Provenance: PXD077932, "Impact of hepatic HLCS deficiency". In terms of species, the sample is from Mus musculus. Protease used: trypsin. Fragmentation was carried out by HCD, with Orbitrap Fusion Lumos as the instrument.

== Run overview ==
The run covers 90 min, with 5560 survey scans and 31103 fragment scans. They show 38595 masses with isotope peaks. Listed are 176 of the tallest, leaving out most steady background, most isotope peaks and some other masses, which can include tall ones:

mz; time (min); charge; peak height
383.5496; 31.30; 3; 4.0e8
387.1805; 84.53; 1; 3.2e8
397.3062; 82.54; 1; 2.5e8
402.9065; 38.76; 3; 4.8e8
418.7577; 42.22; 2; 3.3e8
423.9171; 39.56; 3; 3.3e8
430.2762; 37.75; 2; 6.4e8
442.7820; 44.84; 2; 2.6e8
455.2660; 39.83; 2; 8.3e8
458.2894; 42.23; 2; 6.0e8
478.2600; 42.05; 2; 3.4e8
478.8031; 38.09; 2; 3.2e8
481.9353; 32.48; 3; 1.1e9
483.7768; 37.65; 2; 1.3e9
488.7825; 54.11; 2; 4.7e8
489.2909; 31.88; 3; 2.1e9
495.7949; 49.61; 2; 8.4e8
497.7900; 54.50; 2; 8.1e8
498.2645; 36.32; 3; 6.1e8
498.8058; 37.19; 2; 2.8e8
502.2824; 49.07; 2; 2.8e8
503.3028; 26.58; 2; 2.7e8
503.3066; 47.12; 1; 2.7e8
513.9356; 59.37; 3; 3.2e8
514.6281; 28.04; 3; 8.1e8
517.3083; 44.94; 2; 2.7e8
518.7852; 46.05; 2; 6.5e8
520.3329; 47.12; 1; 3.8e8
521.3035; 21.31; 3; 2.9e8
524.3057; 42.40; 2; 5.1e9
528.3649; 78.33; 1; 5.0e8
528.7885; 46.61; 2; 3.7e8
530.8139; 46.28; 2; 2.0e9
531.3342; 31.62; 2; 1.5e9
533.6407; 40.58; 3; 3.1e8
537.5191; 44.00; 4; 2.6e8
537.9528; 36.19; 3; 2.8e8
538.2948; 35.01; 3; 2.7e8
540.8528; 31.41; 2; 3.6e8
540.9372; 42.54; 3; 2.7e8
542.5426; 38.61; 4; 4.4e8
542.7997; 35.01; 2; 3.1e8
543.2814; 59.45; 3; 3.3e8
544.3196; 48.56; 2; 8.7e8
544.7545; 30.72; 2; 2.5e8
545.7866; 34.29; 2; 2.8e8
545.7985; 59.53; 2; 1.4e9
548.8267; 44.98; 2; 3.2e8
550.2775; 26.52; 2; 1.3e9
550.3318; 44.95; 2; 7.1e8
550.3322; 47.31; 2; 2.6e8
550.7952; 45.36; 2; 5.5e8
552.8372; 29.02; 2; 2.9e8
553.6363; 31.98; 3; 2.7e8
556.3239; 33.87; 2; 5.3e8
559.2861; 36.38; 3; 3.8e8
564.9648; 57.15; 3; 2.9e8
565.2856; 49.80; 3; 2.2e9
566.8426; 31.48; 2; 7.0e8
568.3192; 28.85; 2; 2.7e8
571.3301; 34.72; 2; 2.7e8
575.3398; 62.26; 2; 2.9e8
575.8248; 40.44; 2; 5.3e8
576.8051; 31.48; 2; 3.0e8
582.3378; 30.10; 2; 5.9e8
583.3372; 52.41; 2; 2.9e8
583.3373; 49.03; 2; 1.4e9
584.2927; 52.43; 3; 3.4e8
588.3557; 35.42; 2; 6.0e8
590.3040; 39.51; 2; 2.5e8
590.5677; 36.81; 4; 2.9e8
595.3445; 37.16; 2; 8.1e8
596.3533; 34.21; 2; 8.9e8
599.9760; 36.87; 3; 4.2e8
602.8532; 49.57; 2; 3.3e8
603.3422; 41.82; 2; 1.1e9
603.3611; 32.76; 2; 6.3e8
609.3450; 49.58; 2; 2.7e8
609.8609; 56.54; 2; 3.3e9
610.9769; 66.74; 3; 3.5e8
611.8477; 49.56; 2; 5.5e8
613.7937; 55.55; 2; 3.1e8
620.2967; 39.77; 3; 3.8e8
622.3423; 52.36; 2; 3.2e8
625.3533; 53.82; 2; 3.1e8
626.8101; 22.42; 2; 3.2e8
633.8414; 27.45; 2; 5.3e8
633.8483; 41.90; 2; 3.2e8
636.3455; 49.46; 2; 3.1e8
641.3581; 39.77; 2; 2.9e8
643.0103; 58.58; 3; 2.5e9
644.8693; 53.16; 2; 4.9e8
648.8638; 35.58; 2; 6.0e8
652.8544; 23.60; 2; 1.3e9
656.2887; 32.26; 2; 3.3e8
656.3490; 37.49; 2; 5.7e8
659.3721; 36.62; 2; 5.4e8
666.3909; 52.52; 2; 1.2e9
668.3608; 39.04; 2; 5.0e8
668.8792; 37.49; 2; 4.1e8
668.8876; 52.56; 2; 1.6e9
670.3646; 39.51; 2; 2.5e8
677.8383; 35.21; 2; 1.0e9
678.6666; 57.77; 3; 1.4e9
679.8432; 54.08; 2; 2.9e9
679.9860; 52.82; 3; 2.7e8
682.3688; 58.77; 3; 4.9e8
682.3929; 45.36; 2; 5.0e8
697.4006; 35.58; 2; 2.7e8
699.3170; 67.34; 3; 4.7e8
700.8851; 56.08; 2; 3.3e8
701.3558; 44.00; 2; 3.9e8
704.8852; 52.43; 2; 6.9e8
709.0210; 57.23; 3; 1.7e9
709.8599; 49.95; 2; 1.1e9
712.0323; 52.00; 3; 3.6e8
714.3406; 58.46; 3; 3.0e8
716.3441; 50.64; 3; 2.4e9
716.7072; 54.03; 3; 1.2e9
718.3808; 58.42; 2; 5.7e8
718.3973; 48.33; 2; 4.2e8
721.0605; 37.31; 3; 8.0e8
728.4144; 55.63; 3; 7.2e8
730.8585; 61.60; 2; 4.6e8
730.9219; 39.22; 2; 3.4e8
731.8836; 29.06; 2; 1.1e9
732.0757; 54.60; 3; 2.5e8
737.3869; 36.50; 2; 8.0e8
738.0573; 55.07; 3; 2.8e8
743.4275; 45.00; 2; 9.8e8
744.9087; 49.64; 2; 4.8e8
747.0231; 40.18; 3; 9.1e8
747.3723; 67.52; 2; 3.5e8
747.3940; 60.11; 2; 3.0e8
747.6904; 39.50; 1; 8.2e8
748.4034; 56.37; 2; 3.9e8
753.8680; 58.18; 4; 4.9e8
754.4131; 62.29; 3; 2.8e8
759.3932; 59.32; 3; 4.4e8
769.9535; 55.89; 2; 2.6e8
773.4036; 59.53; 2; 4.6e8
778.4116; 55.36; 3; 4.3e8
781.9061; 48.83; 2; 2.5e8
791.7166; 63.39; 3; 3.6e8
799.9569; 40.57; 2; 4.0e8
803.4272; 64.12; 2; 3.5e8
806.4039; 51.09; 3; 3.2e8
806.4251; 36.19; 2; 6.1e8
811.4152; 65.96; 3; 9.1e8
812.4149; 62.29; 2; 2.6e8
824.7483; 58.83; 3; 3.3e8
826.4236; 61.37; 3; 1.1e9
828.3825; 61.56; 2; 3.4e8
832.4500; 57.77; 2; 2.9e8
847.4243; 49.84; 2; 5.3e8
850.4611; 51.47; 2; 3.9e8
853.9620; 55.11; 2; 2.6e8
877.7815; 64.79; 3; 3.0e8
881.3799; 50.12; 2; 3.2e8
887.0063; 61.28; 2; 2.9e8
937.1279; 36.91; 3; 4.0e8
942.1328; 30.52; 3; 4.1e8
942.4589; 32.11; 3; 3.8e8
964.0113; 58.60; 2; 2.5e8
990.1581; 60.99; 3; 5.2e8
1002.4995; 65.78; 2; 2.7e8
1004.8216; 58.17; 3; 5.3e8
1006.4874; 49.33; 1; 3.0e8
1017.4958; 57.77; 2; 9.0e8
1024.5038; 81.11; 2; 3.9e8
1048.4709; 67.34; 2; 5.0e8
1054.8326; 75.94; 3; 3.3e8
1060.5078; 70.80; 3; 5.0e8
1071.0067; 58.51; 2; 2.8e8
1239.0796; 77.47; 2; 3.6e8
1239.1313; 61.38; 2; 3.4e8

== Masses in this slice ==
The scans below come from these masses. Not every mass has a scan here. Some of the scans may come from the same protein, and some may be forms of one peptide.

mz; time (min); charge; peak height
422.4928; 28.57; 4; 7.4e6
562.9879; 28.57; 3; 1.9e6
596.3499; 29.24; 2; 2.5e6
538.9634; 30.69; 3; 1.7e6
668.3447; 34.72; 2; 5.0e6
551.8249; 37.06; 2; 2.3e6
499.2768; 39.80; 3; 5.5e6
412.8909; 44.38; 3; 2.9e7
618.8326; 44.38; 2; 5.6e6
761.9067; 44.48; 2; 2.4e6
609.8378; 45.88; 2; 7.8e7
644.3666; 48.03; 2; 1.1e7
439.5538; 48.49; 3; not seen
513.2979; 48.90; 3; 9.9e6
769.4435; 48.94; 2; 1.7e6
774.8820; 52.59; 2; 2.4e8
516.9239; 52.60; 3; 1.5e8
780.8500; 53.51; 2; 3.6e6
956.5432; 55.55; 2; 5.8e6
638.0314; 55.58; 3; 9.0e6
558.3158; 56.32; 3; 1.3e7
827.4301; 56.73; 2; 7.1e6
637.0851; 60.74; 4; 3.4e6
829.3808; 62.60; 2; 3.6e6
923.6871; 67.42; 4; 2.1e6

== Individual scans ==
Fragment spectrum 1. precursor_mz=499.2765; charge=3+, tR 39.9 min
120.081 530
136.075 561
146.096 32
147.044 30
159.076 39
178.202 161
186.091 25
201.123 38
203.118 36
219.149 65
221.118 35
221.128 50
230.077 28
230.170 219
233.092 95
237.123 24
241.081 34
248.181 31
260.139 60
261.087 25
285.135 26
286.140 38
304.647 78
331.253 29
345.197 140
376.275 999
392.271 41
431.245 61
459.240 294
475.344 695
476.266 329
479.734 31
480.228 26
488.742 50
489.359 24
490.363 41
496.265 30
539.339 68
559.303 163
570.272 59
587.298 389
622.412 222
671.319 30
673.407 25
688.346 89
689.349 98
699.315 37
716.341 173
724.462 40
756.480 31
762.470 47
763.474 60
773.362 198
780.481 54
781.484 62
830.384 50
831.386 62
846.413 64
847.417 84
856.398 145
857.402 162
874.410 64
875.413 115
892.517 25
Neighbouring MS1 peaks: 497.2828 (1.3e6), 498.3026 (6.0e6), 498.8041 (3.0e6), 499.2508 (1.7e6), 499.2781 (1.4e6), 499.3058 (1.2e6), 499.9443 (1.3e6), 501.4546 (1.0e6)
Interpreted peaks: y1 +K[+229.1629] = 376.28, y2 +V = 475.34, y3 +F = 622.41, y5 +GT = 780.48, b1 +[+229.1629]-D = 345.20, b2 +N = 459.24, b3 +Q = 587.30, b4 +E = 716.34, b5 +G = 773.36, b6 +T = 874.41, y5-H2O = 762.47, b3-NH3 = 570.27, b4-NH3 = 699.32, b6-H2O = 856.40, a2 = 431.25, a3 = 559.30, a4 = 688.35, a6 = 846.41, internal GT = 159.08, imm F = 120.08, tag ion = 230.17
Best match: [+229.1629]-DNQEGTFVK[+229.1629]
Conf.: firm
From: Bleomycin hydrolase (Blmh, Q8R016)

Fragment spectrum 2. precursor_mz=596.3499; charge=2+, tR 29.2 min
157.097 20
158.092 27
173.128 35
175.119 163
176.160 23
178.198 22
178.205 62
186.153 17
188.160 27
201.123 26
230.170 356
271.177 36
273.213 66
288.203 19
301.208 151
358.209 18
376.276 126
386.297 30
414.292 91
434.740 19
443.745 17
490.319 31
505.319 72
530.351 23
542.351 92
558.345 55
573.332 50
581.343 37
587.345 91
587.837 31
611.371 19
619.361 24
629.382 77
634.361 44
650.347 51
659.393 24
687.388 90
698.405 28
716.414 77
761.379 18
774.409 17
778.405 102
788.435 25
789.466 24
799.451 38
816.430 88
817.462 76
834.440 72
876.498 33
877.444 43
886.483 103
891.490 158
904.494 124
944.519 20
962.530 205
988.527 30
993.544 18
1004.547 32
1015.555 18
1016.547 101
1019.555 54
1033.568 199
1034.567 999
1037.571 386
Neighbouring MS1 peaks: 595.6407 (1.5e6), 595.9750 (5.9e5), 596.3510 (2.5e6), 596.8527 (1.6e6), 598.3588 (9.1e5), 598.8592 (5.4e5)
Interpreted peaks: y1 +R = 175.12, y2 +I = 288.20, y6 = 650.35, y7 +Q = 778.41, y8 +I = 891.49, b1 +[+229.1629]-A = 301.21, b2 +I = 414.29, b3 +Q = 542.35, b4 +S = 629.38, b5 +S = 716.41, b6 +T = 817.46, b7 +S = 904.49, y1-NH3 = 158.09, y2-NH3 = 271.18, y3-NH3 = 358.21, y7-NH3 = 761.38, b4-H2O = 611.37, b5-H2O = 698.41, b6-H2O = 799.45, b7-H2O = 886.48, a1 = 273.21, a2 = 386.30, a6 = 789.47, a7 = 876.50, precursor-H2O^2+ = 587.35, precursor-NH3^2+ = 587.84, tag ion = 230.17
Best match: [+229.1629]-AIQSSTSIR
Conf.: firm
From: Cullin-4A (Cul4a, Q3TCH7)

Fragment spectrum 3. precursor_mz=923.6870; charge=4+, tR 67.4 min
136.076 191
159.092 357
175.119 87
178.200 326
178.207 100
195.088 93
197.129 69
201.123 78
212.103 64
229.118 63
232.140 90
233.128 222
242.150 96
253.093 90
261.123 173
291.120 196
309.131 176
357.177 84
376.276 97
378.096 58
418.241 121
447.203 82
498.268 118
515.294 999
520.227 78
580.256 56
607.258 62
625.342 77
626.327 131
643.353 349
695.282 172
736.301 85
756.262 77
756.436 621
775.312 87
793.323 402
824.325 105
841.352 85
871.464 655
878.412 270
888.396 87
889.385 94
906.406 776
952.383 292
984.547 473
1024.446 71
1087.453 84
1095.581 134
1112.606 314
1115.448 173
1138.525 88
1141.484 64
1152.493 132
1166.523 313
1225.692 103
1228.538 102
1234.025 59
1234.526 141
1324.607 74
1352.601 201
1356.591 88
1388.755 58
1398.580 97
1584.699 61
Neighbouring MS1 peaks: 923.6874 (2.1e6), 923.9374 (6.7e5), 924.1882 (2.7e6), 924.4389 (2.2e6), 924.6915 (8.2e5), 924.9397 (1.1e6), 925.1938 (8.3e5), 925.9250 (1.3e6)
Interpreted peaks: y1 +R = 175.12, y2 +G = 232.14, y4 +SV = 418.24, y5 +P = 515.29, y6 +Q = 643.35, y7 +I = 756.44, y8 +D = 871.46, y9 +L = 984.55, y10 +Q = 1112.61, y11 +L = 1225.69, y12 +Y = 1388.76, b2 +HG = 195.09, b3 +N = 309.13, b5 +PN = 520.23, b6 +S = 607.26, b7 +E = 736.30, b8 +G = 793.32, b9 +L = 906.41, b11 +PY = 1166.52, b12 +W = 1352.60, b20^2+ = 1152.49, b21^2+ +Y = 1234.03, y5-NH3 = 498.27, y6-H2O = 625.34, y6-NH3 = 626.33, y10-NH3 = 1095.58, b3-H2O = 291.12, b8-H2O = 775.31, b9-H2O = 888.40, b9-NH3 = 889.39, a9 = 878.41, a11 = 1138.53, a12 = 1324.61, internal PV = 197.13, internal LD-CO = 201.12, internal NP = 212.10, internal LD = 229.12, internal PY-CO = 233.13, internal LQ = 242.15, internal DH = 253.09, internal PY = 261.12, internal QLD = 357.18, internal PYW = 447.20, internal PVMDH = 580.26, internal PVMDHD = 695.28, imm Y = 136.08, imm W = 159.09, b21^2+ isotope = 1234.53
Best match: HGNPNSEGLPYWPVMDHDEQYLQLDIQPSVGR
Conf.: firm
From: Pyrethroid hydrolase Ces2e (Ces2e, Q8BK48)

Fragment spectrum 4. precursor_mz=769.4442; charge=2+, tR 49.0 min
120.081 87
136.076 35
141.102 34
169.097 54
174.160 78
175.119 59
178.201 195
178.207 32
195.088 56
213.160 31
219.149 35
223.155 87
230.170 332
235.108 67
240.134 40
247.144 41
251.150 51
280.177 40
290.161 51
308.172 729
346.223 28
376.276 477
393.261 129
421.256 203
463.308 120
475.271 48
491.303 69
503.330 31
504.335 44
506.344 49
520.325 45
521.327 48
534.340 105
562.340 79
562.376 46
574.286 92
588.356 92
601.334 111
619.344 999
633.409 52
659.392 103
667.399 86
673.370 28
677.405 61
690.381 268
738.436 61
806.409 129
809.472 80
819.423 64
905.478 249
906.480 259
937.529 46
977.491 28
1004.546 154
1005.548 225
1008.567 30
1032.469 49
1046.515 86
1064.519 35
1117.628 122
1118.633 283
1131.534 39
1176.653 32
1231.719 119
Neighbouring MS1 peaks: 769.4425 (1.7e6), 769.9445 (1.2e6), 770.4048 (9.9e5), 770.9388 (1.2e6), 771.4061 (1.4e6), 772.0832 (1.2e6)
Interpreted peaks: y1 +K[+229.1629] = 376.28, y2 +D = 491.30, y3 +A = 562.34, y5 +DE = 806.41, y6 +V = 905.48, y7 +V = 1004.55, y8 +L = 1117.63, b3 +LGH = 308.17, b4 +I = 421.26, b5 +L = 534.34, b6 +V = 633.41, y4-H2O = 673.37, b3-H2O = 290.16, a3 = 280.18, a4 = 393.26, a5 = 506.34, tag ion = 230.17, y6 isotope = 906.48
Best match: LGHILVVDEADK[+229.1629]
Conf.: firm
From: von Willebrand factor A domain-containing protein 8 (Vwa8, Q8CC88)

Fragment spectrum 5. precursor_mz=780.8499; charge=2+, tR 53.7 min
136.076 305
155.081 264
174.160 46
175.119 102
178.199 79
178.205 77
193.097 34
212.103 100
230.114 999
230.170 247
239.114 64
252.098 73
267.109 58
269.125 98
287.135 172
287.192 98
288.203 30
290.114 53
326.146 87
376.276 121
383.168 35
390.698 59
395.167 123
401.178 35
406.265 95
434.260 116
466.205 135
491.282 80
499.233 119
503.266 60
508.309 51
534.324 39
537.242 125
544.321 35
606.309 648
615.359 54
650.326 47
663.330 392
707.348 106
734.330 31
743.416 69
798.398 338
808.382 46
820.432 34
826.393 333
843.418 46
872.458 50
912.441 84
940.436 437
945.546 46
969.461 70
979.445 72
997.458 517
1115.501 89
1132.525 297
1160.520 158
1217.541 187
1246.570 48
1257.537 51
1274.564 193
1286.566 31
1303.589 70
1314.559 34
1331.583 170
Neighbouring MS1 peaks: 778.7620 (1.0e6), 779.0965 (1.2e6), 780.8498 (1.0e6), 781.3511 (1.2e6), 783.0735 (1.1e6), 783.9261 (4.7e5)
Interpreted peaks: y3 +PGG = 230.11, y4 +G = 287.14, y6 +GG = 401.18, b1 +[+229.1629]-G = 287.19, b2 +F = 434.26, b3 +G = 491.28, b4 +D = 606.31, b5 +G = 663.33, b6 +Y = 826.39, b7 +N = 940.44, b8 +G = 997.46, b9 +Y = 1160.52, b10 +G = 1217.54, b11 +G = 1274.56, b12 +G = 1331.58, y3-H2O = 212.10, y4-H2O = 269.13, b6-H2O = 808.38, b8-H2O = 979.45, b11-NH3 = 1257.54, b12-NH3 = 1314.56, a2 = 406.27, a6 = 798.40, a7 = 912.44, a8 = 969.46, a9 = 1132.53, a11 = 1246.57, a12 = 1303.59, internal GP = 155.08, imm Y = 136.08, tag ion = 230.17
Best match: [+229.1629]-GFGDGYNGYGGGPGG
Conf.: firm
From: Heterogeneous nuclear ribonucleoproteins A2/B1 (Hnrnpa2b1, O88569)

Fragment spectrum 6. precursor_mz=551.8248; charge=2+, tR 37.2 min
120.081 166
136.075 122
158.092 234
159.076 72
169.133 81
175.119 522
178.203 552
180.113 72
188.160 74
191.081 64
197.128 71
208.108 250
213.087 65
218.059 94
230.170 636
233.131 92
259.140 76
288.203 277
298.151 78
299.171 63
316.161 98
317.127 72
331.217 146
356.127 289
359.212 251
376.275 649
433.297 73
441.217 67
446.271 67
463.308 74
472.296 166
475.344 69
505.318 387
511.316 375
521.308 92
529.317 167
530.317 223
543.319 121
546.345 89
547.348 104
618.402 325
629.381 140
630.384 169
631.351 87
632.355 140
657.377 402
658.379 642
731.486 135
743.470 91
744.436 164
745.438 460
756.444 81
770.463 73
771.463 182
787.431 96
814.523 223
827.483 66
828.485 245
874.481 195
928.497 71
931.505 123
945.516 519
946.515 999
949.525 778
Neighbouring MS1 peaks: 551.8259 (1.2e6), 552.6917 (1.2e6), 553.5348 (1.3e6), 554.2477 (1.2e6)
Interpreted peaks: y1 +R = 175.12, y4 +IGT = 446.27, y6 +GQ = 631.35, y7 +L = 744.44, b1 +[+229.1629]-E = 359.21, b2 +L = 472.30, b3 +G = 529.32, b4 +Q = 657.38, b5 +I = 770.46, b6 +G = 827.48, y1-NH3 = 158.09, y2-NH3 = 259.14, y3-NH3 = 316.16, a1 = 331.22, a4 = 629.38, internal LGQ = 299.17, tag ion = 230.17
Best match: [+229.1629]-ELGQIGTR
Conf.: firm
From: Lipid droplet-regulating VLDL assembly factor AUP1 (Aup1, P70295)

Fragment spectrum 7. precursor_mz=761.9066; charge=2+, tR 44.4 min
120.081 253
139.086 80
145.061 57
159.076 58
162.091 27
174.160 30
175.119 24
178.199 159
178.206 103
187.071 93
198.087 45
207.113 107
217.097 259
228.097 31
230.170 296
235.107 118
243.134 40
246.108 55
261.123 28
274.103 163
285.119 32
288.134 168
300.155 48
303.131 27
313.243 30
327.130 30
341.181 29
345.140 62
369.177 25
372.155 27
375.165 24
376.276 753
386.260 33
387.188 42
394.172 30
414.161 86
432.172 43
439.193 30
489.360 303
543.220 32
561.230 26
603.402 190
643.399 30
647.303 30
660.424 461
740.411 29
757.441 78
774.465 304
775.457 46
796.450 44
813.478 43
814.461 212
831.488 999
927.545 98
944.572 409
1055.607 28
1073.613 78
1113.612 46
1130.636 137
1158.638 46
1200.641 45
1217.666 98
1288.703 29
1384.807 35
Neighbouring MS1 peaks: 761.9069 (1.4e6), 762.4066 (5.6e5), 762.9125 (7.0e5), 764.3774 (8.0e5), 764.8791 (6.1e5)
Interpreted peaks: y1 +K[+229.1629] = 376.28, y2 +I = 489.36, y3 +N = 603.40, y4 +G = 660.42, y5 +N = 774.47, y6 +G = 831.49, y7 +L = 944.57, y8 +E = 1073.61, y9 +G = 1130.64, y10 +S = 1217.67, y11 +A = 1288.70, b2 +FS = 235.11, y4-NH3 = 643.40, y5-NH3 = 757.44, y6-NH3 = 814.46, y7-NH3 = 927.55, y8-H2O = 1055.61, y9-NH3 = 1113.61, y10-NH3 = 1200.64, b2-H2O = 217.10, b3-H2O = 288.13, b4-H2O = 375.17, b6-H2O = 561.23, a2 = 207.11, internal SG = 145.06, internal SA = 159.08, internal GE = 187.07, internal SAS-H2O = 228.10, internal EL = 243.13, internal SAS = 246.11, internal SGE = 274.10, internal GEL = 300.16, internal SASG = 303.13, internal ASGE = 345.14, internal SGEL = 387.19, imm F = 120.08, tag ion = 230.17
Best match: FSASGELGNGNIK[+229.1629]
Conf.: firm
From: Proliferating cell nuclear antigen (Pcna, P17918)

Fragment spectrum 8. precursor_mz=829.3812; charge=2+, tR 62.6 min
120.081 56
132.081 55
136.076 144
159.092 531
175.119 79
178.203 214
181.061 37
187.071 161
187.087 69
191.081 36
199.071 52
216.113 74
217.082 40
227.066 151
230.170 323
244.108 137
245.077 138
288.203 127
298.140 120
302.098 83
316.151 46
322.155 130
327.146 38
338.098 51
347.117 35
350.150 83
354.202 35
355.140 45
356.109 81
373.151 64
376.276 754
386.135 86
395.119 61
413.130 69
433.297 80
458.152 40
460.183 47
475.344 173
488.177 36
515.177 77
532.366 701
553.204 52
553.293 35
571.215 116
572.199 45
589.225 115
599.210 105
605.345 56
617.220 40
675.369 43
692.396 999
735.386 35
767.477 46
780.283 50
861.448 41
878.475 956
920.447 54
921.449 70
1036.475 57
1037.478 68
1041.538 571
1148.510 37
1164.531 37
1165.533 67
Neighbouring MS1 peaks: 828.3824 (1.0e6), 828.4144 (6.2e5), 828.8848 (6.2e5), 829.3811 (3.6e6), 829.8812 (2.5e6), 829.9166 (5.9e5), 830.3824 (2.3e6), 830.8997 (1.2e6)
Interpreted peaks: y1 +K[+229.1629] = 376.28, y2 +V = 475.34, y3 +G = 532.37, y4 +C[+57.0215] = 692.40, y5 +W = 878.48, y6 +Y = 1041.54, b2 +ED = 245.08, b5 +EGW = 617.22, b6 +Y = 780.28, y4-NH3 = 675.37, y5-NH3 = 861.45, b2-H2O = 227.07, b3-H2O = 356.11, b4-H2O = 413.13, b5-H2O = 599.21, a2 = 217.08, a5 = 589.23, internal EG = 187.07, internal GW-CO = 216.11, internal GW = 244.11, internal DEG = 302.10, internal WY-CO = 322.16, internal WC[+57.0215] = 347.12, internal WY = 350.15, internal EGW-H2O = 355.14, internal EGW = 373.15, internal DEGW = 488.18, imm Y = 136.08, imm W = 159.09, tag ion = 230.17
Best match: EDEGWYWC[+57.0215]GVK[+229.1629]
Conf.: firm
From: Polymeric immunoglobulin receptor (Pigr, O70570)

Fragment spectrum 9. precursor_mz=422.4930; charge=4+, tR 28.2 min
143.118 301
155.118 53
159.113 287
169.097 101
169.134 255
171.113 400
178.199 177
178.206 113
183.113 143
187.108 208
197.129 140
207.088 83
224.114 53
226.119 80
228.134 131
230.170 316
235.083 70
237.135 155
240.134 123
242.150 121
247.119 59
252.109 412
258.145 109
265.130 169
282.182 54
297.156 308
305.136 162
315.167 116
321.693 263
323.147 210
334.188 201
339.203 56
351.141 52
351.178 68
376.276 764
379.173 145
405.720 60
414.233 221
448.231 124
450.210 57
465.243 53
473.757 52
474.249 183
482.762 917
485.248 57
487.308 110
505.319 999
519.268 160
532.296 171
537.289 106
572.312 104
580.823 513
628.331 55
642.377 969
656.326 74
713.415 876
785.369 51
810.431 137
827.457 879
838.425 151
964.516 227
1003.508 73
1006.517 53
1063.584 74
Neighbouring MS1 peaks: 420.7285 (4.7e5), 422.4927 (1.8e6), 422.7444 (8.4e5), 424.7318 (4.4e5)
Interpreted peaks: y1 +K[+229.1629] = 376.28, y2 +E = 505.32, y3 +H = 642.38, y3^2+ = 321.69, y4 +A = 713.42, y5 +N = 827.46, y5^2+ = 414.23, y6 +H = 964.52, y6^2+ = 482.76, y7 +V = 1063.58, y7^2+ = 532.30, y8^2+ +P = 580.82, b2 +IG = 171.11, b3 +A = 242.15, y2-H2O = 487.31, y5-NH3 = 810.43, y5-NH3^2+ = 405.72, y6-H2O^2+ = 473.76, y6-NH3^2+ = 474.25, y8-NH3^2+ = 572.31, a2 = 143.12, internal VS-CO = 159.11, internal VS-H2O = 169.10, internal VP-CO = 169.13, internal VS = 187.11, internal VP = 197.13, internal HN-CO = 224.11, internal GAV = 228.13, internal VH = 237.14, internal AVS-H2O = 240.13, internal HN = 252.11, internal AVS = 258.15, internal GAVS = 315.17, internal HNA = 323.15, internal PVH = 334.19, internal VHN = 351.18, internal PVHN = 448.23, internal PVHNA = 519.27, internal PVHNAH = 656.33, tag ion = 230.17
Best match: IGAVSVPVHNAHEK[+229.1629]
Conf.: firm
From: von Willebrand factor A domain-containing protein 8 (Vwa8, Q8CC88)

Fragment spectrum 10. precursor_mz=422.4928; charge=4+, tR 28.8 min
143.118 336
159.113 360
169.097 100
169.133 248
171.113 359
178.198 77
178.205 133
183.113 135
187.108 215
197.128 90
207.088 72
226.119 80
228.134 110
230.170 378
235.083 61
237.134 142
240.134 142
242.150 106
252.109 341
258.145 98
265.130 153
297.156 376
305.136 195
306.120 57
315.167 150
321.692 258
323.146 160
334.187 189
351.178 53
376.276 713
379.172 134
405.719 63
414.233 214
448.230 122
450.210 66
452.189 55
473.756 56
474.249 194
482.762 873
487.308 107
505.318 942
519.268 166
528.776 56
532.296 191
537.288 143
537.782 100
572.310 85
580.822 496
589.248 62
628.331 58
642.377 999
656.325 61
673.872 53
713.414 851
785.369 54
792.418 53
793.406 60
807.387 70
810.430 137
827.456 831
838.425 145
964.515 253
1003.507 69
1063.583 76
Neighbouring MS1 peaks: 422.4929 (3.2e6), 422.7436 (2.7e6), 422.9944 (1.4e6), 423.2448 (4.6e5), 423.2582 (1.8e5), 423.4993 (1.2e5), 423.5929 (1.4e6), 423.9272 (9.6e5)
Same precursor as scan 9. Shared peaks include scan 9's y4, y5, y5^2+, y6, y6^2+, y7, y7^2+ and y8^2+.
Interpreted peaks: y1 +K[+229.1629] = 376.28, y2 +E = 505.32, y3 +H = 642.38, y3^2+ = 321.69, y4 +A = 713.41, y5 +N = 827.46, y5^2+ = 414.23, y6 +H = 964.52, y6^2+ = 482.76, y7 +V = 1063.58, y7^2+ = 532.30, y8^2+ +P = 580.82, y10^2+ +SV = 673.87, b2 +IG = 171.11, b3 +A = 242.15, y2-H2O = 487.31, y5-NH3 = 810.43, y5-NH3^2+ = 405.72, y6-H2O^2+ = 473.76, y6-NH3^2+ = 474.25, y8-NH3^2+ = 572.31, a2 = 143.12, internal VS-CO = 159.11, internal VS-H2O = 169.10, internal VP-CO = 169.13, internal VS = 187.11, internal VP = 197.13, internal GAV = 228.13, internal VH = 237.13, internal AVS-H2O = 240.13, internal HN = 252.11, internal AVS = 258.15, internal GAVS = 315.17, internal HNA = 323.15, internal PVH = 334.19, internal VHN = 351.18, internal PVHN = 448.23, internal NAHE = 452.19, internal PVHNA = 519.27, internal PVHNAH = 656.33, tag ion = 230.17
Best match: IGAVSVPVHNAHEK[+229.1629]
Conf.: firm
From: von Willebrand factor A domain-containing protein 8 (Vwa8, Q8CC88)

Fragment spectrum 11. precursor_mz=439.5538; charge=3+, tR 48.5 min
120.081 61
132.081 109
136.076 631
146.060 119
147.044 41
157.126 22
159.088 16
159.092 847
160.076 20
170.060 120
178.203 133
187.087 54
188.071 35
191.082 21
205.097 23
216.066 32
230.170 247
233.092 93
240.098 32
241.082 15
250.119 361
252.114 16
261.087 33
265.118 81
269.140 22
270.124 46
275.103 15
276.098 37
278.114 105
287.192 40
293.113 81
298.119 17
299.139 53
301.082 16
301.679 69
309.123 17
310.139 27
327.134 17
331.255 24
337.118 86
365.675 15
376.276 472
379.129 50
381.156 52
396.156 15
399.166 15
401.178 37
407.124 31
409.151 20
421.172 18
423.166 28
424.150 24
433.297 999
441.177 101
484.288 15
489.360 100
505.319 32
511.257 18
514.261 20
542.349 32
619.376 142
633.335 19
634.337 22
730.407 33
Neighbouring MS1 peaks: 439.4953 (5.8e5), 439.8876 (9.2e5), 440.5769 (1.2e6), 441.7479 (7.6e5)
Interpreted peaks: y1 +K[+229.1629] = 376.28, y2 +G = 433.30, y3 +W = 619.38, b2 +NY = 278.11, b3 +Y = 441.18, y3-NH3^2+ = 301.68, y4-NH3 = 730.41, b2-NH3 = 261.09, b3-H2O = 423.17, b3-NH3 = 424.15, a2 = 250.12, internal YE-CO = 265.12, internal YE-H2O = 275.10, internal YE = 293.11, internal YY-CO = 299.14, internal YY = 327.13, internal YEQ = 421.17, imm Y = 136.08, imm W = 159.09, tag ion = 230.17
Best match: NYYEQWGK[+229.1629]
Conf.: firm
From: Heterogeneous nuclear ribonucleoproteins A2/B1 (Hnrnpa2b1, O88569)

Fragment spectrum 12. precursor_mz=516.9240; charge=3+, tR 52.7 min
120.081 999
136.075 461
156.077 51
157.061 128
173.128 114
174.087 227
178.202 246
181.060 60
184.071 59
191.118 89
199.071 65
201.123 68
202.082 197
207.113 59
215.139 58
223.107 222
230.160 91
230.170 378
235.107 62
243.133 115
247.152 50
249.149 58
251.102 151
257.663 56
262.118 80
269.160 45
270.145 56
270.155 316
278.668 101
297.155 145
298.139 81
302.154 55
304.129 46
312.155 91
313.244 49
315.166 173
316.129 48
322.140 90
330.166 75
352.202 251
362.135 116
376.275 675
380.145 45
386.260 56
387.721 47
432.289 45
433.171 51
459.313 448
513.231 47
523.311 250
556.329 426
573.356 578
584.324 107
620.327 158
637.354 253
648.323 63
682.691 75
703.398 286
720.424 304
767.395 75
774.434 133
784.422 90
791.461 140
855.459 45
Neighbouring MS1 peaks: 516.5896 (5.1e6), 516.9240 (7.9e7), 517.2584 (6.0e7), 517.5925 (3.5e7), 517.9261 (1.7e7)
Interpreted peaks: y1 +K[+229.1629] = 376.28, y2 +M[+15.9949] = 523.31, y3 +N = 637.35, y4 +F = 784.42, y5 +A = 855.46, b2 +NS = 202.08, b3 +L = 315.17, y2-CH4SO = 459.31, y3-CH4SO = 573.36, y3-NH3 = 620.33, y4-CH4SO = 720.42, y4-NH3 = 767.40, y5-CH4SO = 791.46, b2-H2O = 184.07, b3-H2O = 297.16, b3-NH3 = 298.14, b5-H2O = 513.23, a2 = 174.09, internal SYA-H2O = 304.13, internal SLE-H2O = 312.16, internal SYA = 322.14, internal SLE = 330.17, internal ESY-H2O = 362.14, internal ESY = 380.15, imm F = 120.08, imm Y = 136.08, tag ion = 230.17
Best match: NSLESYAFNM[+15.9949]K[+229.1629]
Conf.: firm
From: Heat shock cognate 71 kDa protein (Hspa8, P63017)

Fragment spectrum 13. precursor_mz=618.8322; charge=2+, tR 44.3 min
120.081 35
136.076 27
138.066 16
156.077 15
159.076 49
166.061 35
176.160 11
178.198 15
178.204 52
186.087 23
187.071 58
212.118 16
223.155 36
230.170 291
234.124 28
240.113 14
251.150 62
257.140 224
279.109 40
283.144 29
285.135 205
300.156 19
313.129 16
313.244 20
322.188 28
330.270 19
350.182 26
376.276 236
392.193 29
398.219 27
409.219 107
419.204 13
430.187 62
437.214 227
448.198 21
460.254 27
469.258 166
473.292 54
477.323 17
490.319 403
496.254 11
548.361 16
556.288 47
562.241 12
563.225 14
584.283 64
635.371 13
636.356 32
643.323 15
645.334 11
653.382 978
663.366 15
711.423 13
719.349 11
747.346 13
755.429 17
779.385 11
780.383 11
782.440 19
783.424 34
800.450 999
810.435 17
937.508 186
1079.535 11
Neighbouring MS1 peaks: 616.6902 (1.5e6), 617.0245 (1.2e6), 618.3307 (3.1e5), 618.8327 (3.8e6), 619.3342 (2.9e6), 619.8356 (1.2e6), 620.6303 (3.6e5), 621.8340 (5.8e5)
Interpreted peaks: y1 +K[+229.1629] = 376.28, y2 +N = 490.32, y3 +Y = 653.38, y4 +F = 800.45, y5 +H = 937.51, y5^2+ = 469.26, b2 +DA = 187.07, b3 +I = 300.16, b4 +H = 437.21, b5 +F = 584.28, b6 +Y = 747.35, y2-NH3 = 473.29, y3-H2O = 635.37, y3-NH3 = 636.36, y4-H2O = 782.44, y4-NH3 = 783.42, b4-H2O = 419.20, a2 = 159.08, a4 = 409.22, a5 = 556.29, a6 = 719.35, internal IH-CO = 223.16, internal IH = 251.15, internal HF-CO = 257.14, internal HF = 285.14, internal AIH = 322.19, internal IHF = 398.22, internal HFY = 448.20, internal HFYN = 562.24, imm F = 120.08, imm Y = 136.08, tag ion = 230.17
Best match: DAIHFYNK[+229.1629]
Conf.: firm
From: Stress-induced-phosphoprotein 1 (Stip1, Q60864)

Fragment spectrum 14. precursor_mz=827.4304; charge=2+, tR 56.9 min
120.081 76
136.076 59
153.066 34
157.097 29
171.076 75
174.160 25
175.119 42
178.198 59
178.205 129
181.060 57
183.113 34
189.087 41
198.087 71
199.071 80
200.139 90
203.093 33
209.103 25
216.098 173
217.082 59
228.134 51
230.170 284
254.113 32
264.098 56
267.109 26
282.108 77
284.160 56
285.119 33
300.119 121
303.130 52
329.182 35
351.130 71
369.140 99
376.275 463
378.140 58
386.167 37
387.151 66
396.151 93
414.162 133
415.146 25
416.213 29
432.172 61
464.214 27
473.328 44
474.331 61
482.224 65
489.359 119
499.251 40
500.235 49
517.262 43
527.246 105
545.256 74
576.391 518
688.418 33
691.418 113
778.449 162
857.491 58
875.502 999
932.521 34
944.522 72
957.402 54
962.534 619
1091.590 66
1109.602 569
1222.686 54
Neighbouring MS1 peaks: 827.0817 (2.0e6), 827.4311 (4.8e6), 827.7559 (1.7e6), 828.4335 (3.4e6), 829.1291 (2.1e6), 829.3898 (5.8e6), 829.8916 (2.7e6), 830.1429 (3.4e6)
Interpreted peaks: y1 +K[+229.1629] = 376.28, y2 +L = 489.36, y3 +S = 576.39, y4 +D = 691.42, y5 +S = 778.45, y6 +P = 875.50, y7 +S = 962.53, y8 +F = 1109.60, y9 +I = 1222.69, b2 +ES = 217.08, b4 +TN = 432.17, b5 +I = 545.26, y6-H2O = 857.49, y7-H2O = 944.52, y8-H2O = 1091.59, b2-H2O = 199.07, b3-H2O = 300.12, b4-H2O = 414.16, b4-NH3 = 415.15, b5-H2O = 527.25, a2 = 189.09, a5 = 517.26, internal TN-H2O = 198.09, internal NI-CO = 200.14, internal TN = 216.10, internal NI = 228.13, internal STN-H2O = 285.12, internal STN = 303.13, internal TNI = 329.18, internal SPSD = 387.15, internal STNI = 416.21, internal PSDSL = 500.24, imm F = 120.08, tag ion = 230.17
Best match: ESTNIFSPSDSLK[+229.1629]
Conf.: firm
From: Ataxin-10 (Atxn10, P28658)

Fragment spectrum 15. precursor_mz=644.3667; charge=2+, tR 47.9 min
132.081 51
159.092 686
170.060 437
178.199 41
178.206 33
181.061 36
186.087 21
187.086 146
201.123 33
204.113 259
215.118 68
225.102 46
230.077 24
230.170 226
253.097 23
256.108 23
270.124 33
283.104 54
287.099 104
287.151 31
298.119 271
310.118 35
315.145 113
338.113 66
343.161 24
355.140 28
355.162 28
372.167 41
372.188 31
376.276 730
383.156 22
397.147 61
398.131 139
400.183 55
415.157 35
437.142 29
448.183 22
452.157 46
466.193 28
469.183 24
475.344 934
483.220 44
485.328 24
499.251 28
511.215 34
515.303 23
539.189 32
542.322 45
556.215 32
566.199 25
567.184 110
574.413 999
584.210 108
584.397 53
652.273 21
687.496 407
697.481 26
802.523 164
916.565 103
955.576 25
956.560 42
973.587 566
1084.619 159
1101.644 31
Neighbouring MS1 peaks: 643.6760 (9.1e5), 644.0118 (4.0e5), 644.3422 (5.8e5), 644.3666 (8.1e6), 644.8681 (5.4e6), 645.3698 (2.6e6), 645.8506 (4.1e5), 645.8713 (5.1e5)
Interpreted peaks: y1 +K[+229.1629] = 376.28, y2 +V = 475.34, y3 +V = 574.41, y4 +I = 687.50, y5 +D = 802.52, y6 +N = 916.57, y7 +G = 973.59, y8 +Q = 1101.64, b2 +WQ = 315.15, b3 +G = 372.17, y7-H2O = 955.58, y7-NH3 = 956.56, y8-NH3 = 1084.62, y8-H2O^2+ = 542.32, b2-NH3 = 298.12, b3-NH3 = 355.14, b4-NH3 = 469.18, b5-NH3 = 584.21, a2 = 287.15, internal QG = 186.09, internal ND = 230.08, internal GND = 287.10, internal NDI = 343.16, internal GNDI = 400.18, internal QGND = 415.16, imm W = 159.09, tag ion = 230.17
Best match: WQGNDIVVK[+229.1629]
Conf.: firm
From: Scaffold protein ILK (Ilk, O55222)

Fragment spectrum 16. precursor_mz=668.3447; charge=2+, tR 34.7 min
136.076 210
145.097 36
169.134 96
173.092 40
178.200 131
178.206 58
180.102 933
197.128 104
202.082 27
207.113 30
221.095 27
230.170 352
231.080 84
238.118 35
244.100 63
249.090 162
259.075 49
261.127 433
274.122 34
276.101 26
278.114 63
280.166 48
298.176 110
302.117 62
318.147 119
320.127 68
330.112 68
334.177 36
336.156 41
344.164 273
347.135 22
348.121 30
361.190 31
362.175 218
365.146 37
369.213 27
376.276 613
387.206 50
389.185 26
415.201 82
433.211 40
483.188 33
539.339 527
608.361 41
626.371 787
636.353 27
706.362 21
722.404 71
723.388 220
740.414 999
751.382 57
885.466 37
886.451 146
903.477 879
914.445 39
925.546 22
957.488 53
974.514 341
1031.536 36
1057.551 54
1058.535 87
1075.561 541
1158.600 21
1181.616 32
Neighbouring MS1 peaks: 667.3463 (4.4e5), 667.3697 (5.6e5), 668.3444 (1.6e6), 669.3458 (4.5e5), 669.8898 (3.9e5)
Interpreted peaks: y1 +K[+229.1629] = 376.28, y2 +Y = 539.34, y3 +S = 626.37, y4 +N = 740.41, y5 +Y = 903.48, y6 +A = 974.51, y7 +T = 1075.56, b2 +LM[+15.9949] = 261.13, b3 +T = 362.18, b4 +A = 433.21, y3-H2O = 608.36, y4-H2O = 722.40, y4-NH3 = 723.39, y5-H2O = 885.47, y5-NH3 = 886.45, y6-NH3 = 957.49, y7-H2O = 1057.55, y7-NH3 = 1058.54, y8-CH4SO = 1158.60, b2-CH4SO = 197.13, b3-CH4SO = 298.18, b3-H2O = 344.16, b4-CH4SO = 369.21, b4-H2O = 415.20, a3 = 334.18, internal TA-CO = 145.10, internal TA = 173.09, internal NS = 202.08, internal M[+15.9949]T-CO = 221.10, internal M[+15.9949]T-H2O = 231.08, internal M[+15.9949]T = 249.09, internal YN = 278.11, internal M[+15.9949]TA-H2O = 302.12, internal TAY-H2O = 318.15, internal M[+15.9949]TA = 320.13, internal TAY = 336.16, internal YNS-H2O = 347.14, internal YNS = 365.15, internal M[+15.9949]TAY = 483.19, imm Y = 136.08, tag ion = 230.17
Best match: LM[+15.9949]TAYNSYK[+229.1629]
Conf.: firm
From: Protein sel-1 homolog 1 (Sel1l, Q9Z2G6)

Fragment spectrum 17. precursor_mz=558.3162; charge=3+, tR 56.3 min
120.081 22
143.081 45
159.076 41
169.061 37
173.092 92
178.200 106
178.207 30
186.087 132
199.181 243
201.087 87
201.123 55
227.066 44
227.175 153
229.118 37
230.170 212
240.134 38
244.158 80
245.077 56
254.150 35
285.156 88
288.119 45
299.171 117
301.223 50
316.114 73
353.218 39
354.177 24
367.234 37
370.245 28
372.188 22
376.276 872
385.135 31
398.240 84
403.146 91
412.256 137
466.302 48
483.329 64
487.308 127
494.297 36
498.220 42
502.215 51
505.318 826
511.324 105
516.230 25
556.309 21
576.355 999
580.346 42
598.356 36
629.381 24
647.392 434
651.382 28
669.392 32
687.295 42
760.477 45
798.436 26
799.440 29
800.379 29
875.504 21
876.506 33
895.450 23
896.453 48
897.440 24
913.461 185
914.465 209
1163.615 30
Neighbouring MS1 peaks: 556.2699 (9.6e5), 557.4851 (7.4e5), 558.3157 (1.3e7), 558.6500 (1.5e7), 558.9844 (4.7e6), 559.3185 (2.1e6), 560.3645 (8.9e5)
Interpreted peaks: y1 +K[+229.1629] = 376.28, y2 +E = 505.32, y6^2+ = 651.38, b3 +IGN = 285.16, b4 +S = 372.19, y2-H2O = 487.31, y2-H2O^2+ = 244.16, b4-H2O = 354.18, imm F = 120.08, tag ion = 230.17
Best match: IGNSYFK[+229.1629]EEK[+229.1629]
Conf.: tentative
From: Stress-induced-phosphoprotein 1 (Stip1, Q60864), if the peptide is right

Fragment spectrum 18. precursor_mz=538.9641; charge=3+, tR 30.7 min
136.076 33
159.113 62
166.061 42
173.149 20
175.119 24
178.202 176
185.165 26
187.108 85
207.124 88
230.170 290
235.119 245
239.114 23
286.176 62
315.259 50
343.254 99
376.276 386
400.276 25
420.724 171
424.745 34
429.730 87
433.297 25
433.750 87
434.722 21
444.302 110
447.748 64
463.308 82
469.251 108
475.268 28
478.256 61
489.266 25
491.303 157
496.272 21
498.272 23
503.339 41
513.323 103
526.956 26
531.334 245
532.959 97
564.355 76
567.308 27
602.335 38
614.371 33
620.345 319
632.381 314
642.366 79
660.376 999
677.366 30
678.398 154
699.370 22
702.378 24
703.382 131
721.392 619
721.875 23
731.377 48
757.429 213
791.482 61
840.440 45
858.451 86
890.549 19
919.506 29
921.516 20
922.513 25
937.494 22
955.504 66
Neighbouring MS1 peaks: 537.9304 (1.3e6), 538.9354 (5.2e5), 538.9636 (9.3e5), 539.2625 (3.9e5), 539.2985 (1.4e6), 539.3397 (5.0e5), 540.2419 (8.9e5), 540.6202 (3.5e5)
Interpreted peaks: y1 +K[+229.1629] = 376.28, y2 +D = 491.30, y3 +E = 620.35, y4 +T = 721.39, y5 +H = 858.45, y5^2+ = 429.73, y6 +P = 955.50, y6^2+ = 478.26, b1 +[+229.1629]-L = 343.25, b2 +T = 444.30, b3 +S = 531.33, b4 +E = 660.38, b5 +P = 757.43, b6^2+ +H = 447.75, b7^2+ +T = 498.27, y3-H2O = 602.34, y4-H2O = 703.38, y5-H2O = 840.44, y5-H2O^2+ = 420.72, y6-H2O = 937.49, y6-H2O^2+ = 469.25, b3-H2O = 513.32, b4-H2O = 642.37, b7-H2O^2+ = 489.27, a1 = 315.26, a3 = 503.34, a4 = 632.38, precursor-H2O^3+ = 532.96, internal PH-CO = 207.12, internal PH = 235.12, internal HT = 239.11, tag ion = 230.17
Best match: [+229.1629]-LTSEPHTEDK[+229.1629]
Conf.: firm
From: Ataxin-10 (Atxn10, P28658)

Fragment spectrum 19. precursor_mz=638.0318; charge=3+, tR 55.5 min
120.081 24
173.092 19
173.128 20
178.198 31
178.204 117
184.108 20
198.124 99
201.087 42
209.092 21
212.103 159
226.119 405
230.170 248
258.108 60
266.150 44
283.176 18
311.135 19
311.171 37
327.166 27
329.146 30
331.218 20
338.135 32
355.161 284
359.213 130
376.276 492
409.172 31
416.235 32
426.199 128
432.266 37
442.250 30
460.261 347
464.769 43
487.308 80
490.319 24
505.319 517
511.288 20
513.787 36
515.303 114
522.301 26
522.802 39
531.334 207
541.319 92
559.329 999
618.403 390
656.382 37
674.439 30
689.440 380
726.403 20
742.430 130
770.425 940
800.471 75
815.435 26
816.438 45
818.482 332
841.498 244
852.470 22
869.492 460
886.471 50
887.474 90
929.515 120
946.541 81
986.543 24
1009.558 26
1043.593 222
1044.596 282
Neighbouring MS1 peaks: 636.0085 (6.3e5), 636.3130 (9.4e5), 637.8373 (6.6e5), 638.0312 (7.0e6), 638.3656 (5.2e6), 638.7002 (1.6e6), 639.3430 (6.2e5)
Interpreted peaks: y1 +K[+229.1629] = 376.28, y2 +E = 505.32, y3 +L = 618.40, y4 +A = 689.44, y5 +E = 818.48, y6 +Q = 946.54, y7 +P = 1043.59, y7^2+ = 522.30, b1 +[+229.1629]-E = 359.21, b2 +T = 460.26, b3 +V = 559.33, b4 +P = 656.38, b5 +N = 770.43, b6 +V = 869.49, y2-H2O = 487.31, y5-H2O = 800.47, y6-NH3 = 929.52, y6-H2O^2+ = 464.77, y7-NH3^2+ = 513.79, b2-H2O = 442.25, b3-H2O = 541.32, b6-NH3 = 852.47, a1 = 331.22, a2 = 432.27, a3 = 531.33, a5 = 742.43, a6 = 841.50, internal EA-CO = 173.09, internal PN-CO = 184.11, internal PQ-CO = 198.12, internal EA = 201.09, internal PN = 212.10, internal PQ = 226.12, internal QE = 258.11, internal QEA-H2O = 311.14, internal VPN = 311.17, internal QEA = 329.15, internal PQE = 355.16, internal PQEA = 426.20, tag ion = 230.17, y7 isotope = 1044.60
Best match: [+229.1629]-ETVPNVPQEALEK[+229.1629]
Conf.: firm
From: von Willebrand factor A domain-containing protein 8 (Vwa8, Q8CC88)

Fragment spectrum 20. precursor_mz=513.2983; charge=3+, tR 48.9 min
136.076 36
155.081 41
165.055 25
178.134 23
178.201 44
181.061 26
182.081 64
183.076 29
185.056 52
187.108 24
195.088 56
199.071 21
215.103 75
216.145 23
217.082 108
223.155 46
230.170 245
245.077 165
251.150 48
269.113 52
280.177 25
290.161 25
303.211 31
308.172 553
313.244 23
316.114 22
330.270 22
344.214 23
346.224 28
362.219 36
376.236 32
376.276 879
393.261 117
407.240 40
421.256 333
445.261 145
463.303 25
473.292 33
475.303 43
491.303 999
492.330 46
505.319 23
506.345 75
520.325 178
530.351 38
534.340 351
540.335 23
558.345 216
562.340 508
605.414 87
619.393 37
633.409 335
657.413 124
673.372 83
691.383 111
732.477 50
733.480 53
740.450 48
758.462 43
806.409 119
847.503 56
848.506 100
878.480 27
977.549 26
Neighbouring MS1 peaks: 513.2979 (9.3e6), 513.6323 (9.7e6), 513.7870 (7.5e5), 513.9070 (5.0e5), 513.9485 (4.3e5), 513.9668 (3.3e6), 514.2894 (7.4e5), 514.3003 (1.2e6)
The same neutral mass as scan 4, at another charge and at about the same time. The peaks in common include that scan's b3, b4, b5, b6, y1, y2, y3 and y5.
Interpreted peaks: y1 +K[+229.1629] = 376.28, y2 +D = 491.30, y3 +A = 562.34, y4 +E = 691.38, y5 +D = 806.41, b3 +LGH = 308.17, b4 +I = 421.26, b5 +L = 534.34, b6 +V = 633.41, b7 +V = 732.48, b8 +D = 847.50, y2-H2O = 473.29, y4-H2O = 673.37, b3-H2O = 290.16, a3 = 280.18, a4 = 393.26, a5 = 506.35, a6 = 605.41, internal VD-CO = 187.11, internal GH = 195.09, internal VD = 215.10, internal DE-CO = 217.08, internal HI-CO = 223.16, internal DE = 245.08, internal HI = 251.15, internal DEA = 316.11, internal HILV = 463.30, tag ion = 230.17
Best match: LGHILVVDEADK[+229.1629]
Conf.: firm
From: von Willebrand factor A domain-containing protein 8 (Vwa8, Q8CC88)

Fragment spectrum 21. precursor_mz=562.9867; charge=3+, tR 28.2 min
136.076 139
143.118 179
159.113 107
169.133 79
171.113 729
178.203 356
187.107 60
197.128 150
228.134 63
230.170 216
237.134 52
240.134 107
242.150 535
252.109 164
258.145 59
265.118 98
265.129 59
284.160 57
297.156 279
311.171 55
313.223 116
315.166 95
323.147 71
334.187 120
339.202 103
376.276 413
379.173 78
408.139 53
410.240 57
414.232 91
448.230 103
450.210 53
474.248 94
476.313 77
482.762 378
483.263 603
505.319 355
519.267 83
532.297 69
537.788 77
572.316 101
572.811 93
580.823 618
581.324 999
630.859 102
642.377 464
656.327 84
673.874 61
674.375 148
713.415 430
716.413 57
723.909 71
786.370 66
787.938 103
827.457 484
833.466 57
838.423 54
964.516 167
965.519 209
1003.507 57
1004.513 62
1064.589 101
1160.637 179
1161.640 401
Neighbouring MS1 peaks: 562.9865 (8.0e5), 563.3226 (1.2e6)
Same neutral mass as scan 10, at another charge. Recurring here: scan 10's y4, y5, y5^2+, y6, y6^2+, y7^2+, y8^2+ and y10^2+.
Interpreted peaks: y1 +K[+229.1629] = 376.28, y2 +E = 505.32, y3 +H = 642.38, y4 +A = 713.42, y5 +N = 827.46, y5^2+ = 414.23, y6 +H = 964.52, y6^2+ = 482.76, y7^2+ +V = 532.30, y8 +P = 1160.64, y8^2+ = 580.82, y10^2+ +SV = 673.87, b2 +IG = 171.11, b3 +A = 242.15, y6-NH3^2+ = 474.25, b5-H2O = 410.24, a2 = 143.12, internal VS-CO = 159.11, internal VP-CO = 169.13, internal VS = 187.11, internal VP = 197.13, internal GAV = 228.13, internal VH = 237.13, internal AVS-H2O = 240.13, internal HN = 252.11, internal AVS = 258.15, internal SVP = 284.16, internal GAVS = 315.17, internal HNA = 323.15, internal PVH = 334.19, internal PVHN = 448.23, internal PVHNA = 519.27, internal PVHNAH = 656.33, tag ion = 230.17
Best match: IGAVSVPVHNAHEK[+229.1629]
Conf.: firm
From: von Willebrand factor A domain-containing protein 8 (Vwa8, Q8CC88)

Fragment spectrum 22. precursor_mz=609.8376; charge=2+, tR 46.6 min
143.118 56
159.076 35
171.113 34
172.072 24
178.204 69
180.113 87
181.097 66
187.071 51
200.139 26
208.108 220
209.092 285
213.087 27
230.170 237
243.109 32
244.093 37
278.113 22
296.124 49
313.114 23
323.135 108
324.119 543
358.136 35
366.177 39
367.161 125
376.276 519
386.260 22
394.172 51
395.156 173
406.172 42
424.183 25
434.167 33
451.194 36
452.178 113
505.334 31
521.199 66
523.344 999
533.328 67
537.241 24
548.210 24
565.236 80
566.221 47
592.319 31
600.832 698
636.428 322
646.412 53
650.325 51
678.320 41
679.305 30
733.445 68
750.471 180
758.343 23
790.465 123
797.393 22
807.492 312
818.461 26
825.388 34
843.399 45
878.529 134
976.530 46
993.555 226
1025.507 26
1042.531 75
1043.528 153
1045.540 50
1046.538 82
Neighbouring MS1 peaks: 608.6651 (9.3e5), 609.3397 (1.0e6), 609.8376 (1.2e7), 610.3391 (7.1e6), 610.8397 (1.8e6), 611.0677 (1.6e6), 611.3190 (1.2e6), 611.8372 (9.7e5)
Interpreted peaks: y1 +K[+229.1629] = 376.28, y2 +F = 523.34, y3 +I = 636.43, y4 +N = 750.47, y5 +G = 807.49, y6 +A = 878.53, y7 +D = 993.56, b8 = 843.40, y2-H2O = 505.33, y4-NH3 = 733.45, y5-NH3 = 790.47, y7-NH3 = 976.53, b2-H2O = 208.11, b2-NH3 = 209.09, b3-H2O = 323.14, b3-NH3 = 324.12, b4-H2O = 394.17, b4-NH3 = 395.16, b5-H2O = 451.19, b5-NH3 = 452.18, b6-H2O = 565.24, b6-NH3 = 566.22, b7-H2O = 678.32, b7-NH3 = 679.31, b8-H2O = 825.39, precursor-H2O^2+ = 600.83, internal DA-CO = 159.08, internal GN = 172.07, internal DA = 187.07, internal PD = 213.09, internal AGN = 243.11, internal DAG = 244.09, internal DAGN = 358.14, tag ion = 230.17
Best match: QPDAGNIFK[+229.1629]
Conf.: firm
From: Regucalcin (Rgn, Q64374)

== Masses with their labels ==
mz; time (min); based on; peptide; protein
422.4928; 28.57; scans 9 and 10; IGAVSVPVHNAHEK[+229.1629]; Vwa8
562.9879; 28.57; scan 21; IGAVSVPVHNAHEK[+229.1629]; Vwa8
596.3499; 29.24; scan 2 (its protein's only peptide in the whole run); [+229.1629]-AIQSSTSIR; Cul4a (rests on one peptide)
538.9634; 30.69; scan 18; [+229.1629]-LTSEPHTEDK[+229.1629]; Atxn10
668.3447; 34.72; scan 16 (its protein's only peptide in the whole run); LM[+15.9949]TAYNSYK[+229.1629]; Sel1l (rests on one peptide)
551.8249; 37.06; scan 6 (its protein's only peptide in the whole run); [+229.1629]-ELGQIGTR; Aup1 (rests on one peptide)
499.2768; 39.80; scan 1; [+229.1629]-DNQEGTFVK[+229.1629]; Blmh
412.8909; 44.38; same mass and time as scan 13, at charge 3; DAIHFYNK[+229.1629]; Stip1
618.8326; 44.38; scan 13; DAIHFYNK[+229.1629]; Stip1
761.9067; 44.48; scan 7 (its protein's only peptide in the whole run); FSASGELGNGNIK[+229.1629]; Pcna (rests on one peptide)
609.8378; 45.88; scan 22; QPDAGNIFK[+229.1629]; Rgn
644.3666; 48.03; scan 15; WQGNDIVVK[+229.1629]; Ilk
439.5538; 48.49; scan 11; NYYEQWGK[+229.1629]; Hnrnpa2b1
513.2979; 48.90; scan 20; LGHILVVDEADK[+229.1629]; Vwa8
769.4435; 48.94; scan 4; LGHILVVDEADK[+229.1629]; Vwa8
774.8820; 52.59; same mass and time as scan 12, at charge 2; NSLESYAFNM[+15.9949]K[+229.1629]; Hspa8
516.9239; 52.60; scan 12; NSLESYAFNM[+15.9949]K[+229.1629]; Hspa8
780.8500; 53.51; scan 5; [+229.1629]-GFGDGYNGYGGGPGG; Hnrnpa2b1
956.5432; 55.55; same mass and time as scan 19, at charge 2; [+229.1629]-ETVPNVPQEALEK[+229.1629]; Vwa8
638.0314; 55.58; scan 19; [+229.1629]-ETVPNVPQEALEK[+229.1629]; Vwa8
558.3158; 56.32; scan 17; IGNSYFK[+229.1629]EEK[+229.1629] (uncertain); Stip1, if the peptide is right
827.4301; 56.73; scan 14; ESTNIFSPSDSLK[+229.1629]; Atxn10
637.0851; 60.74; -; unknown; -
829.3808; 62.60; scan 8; EDEGWYWC[+57.0215]GVK[+229.1629]; Pigr
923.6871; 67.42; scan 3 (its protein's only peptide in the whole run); HGNPNSEGLPYWPVMDHDEQYLQLDIQPSVGR; Ces2e (rests on one peptide)

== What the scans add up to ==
- Scans 4, 9, 10, 19, 20 and 21: 3 peptides of von Willebrand factor A domain-containing protein 8 (Vwa8, Q8CC88). These scans cover residues 621-633, 732-745 and 839-850 of its 1905 residues.
- Scans 5 and 11: 2 peptides of Heterogeneous nuclear ribonucleoproteins A2/B1 (Hnrnpa2b1, O88569). These scans cover residues 39-46 and 239-253 of its 353 residues.
- Scans 14 and 18: 2 peptides of Ataxin-10 (Atxn10, P28658). These scans cover residues 289-298 and 346-358 of its 475 residues.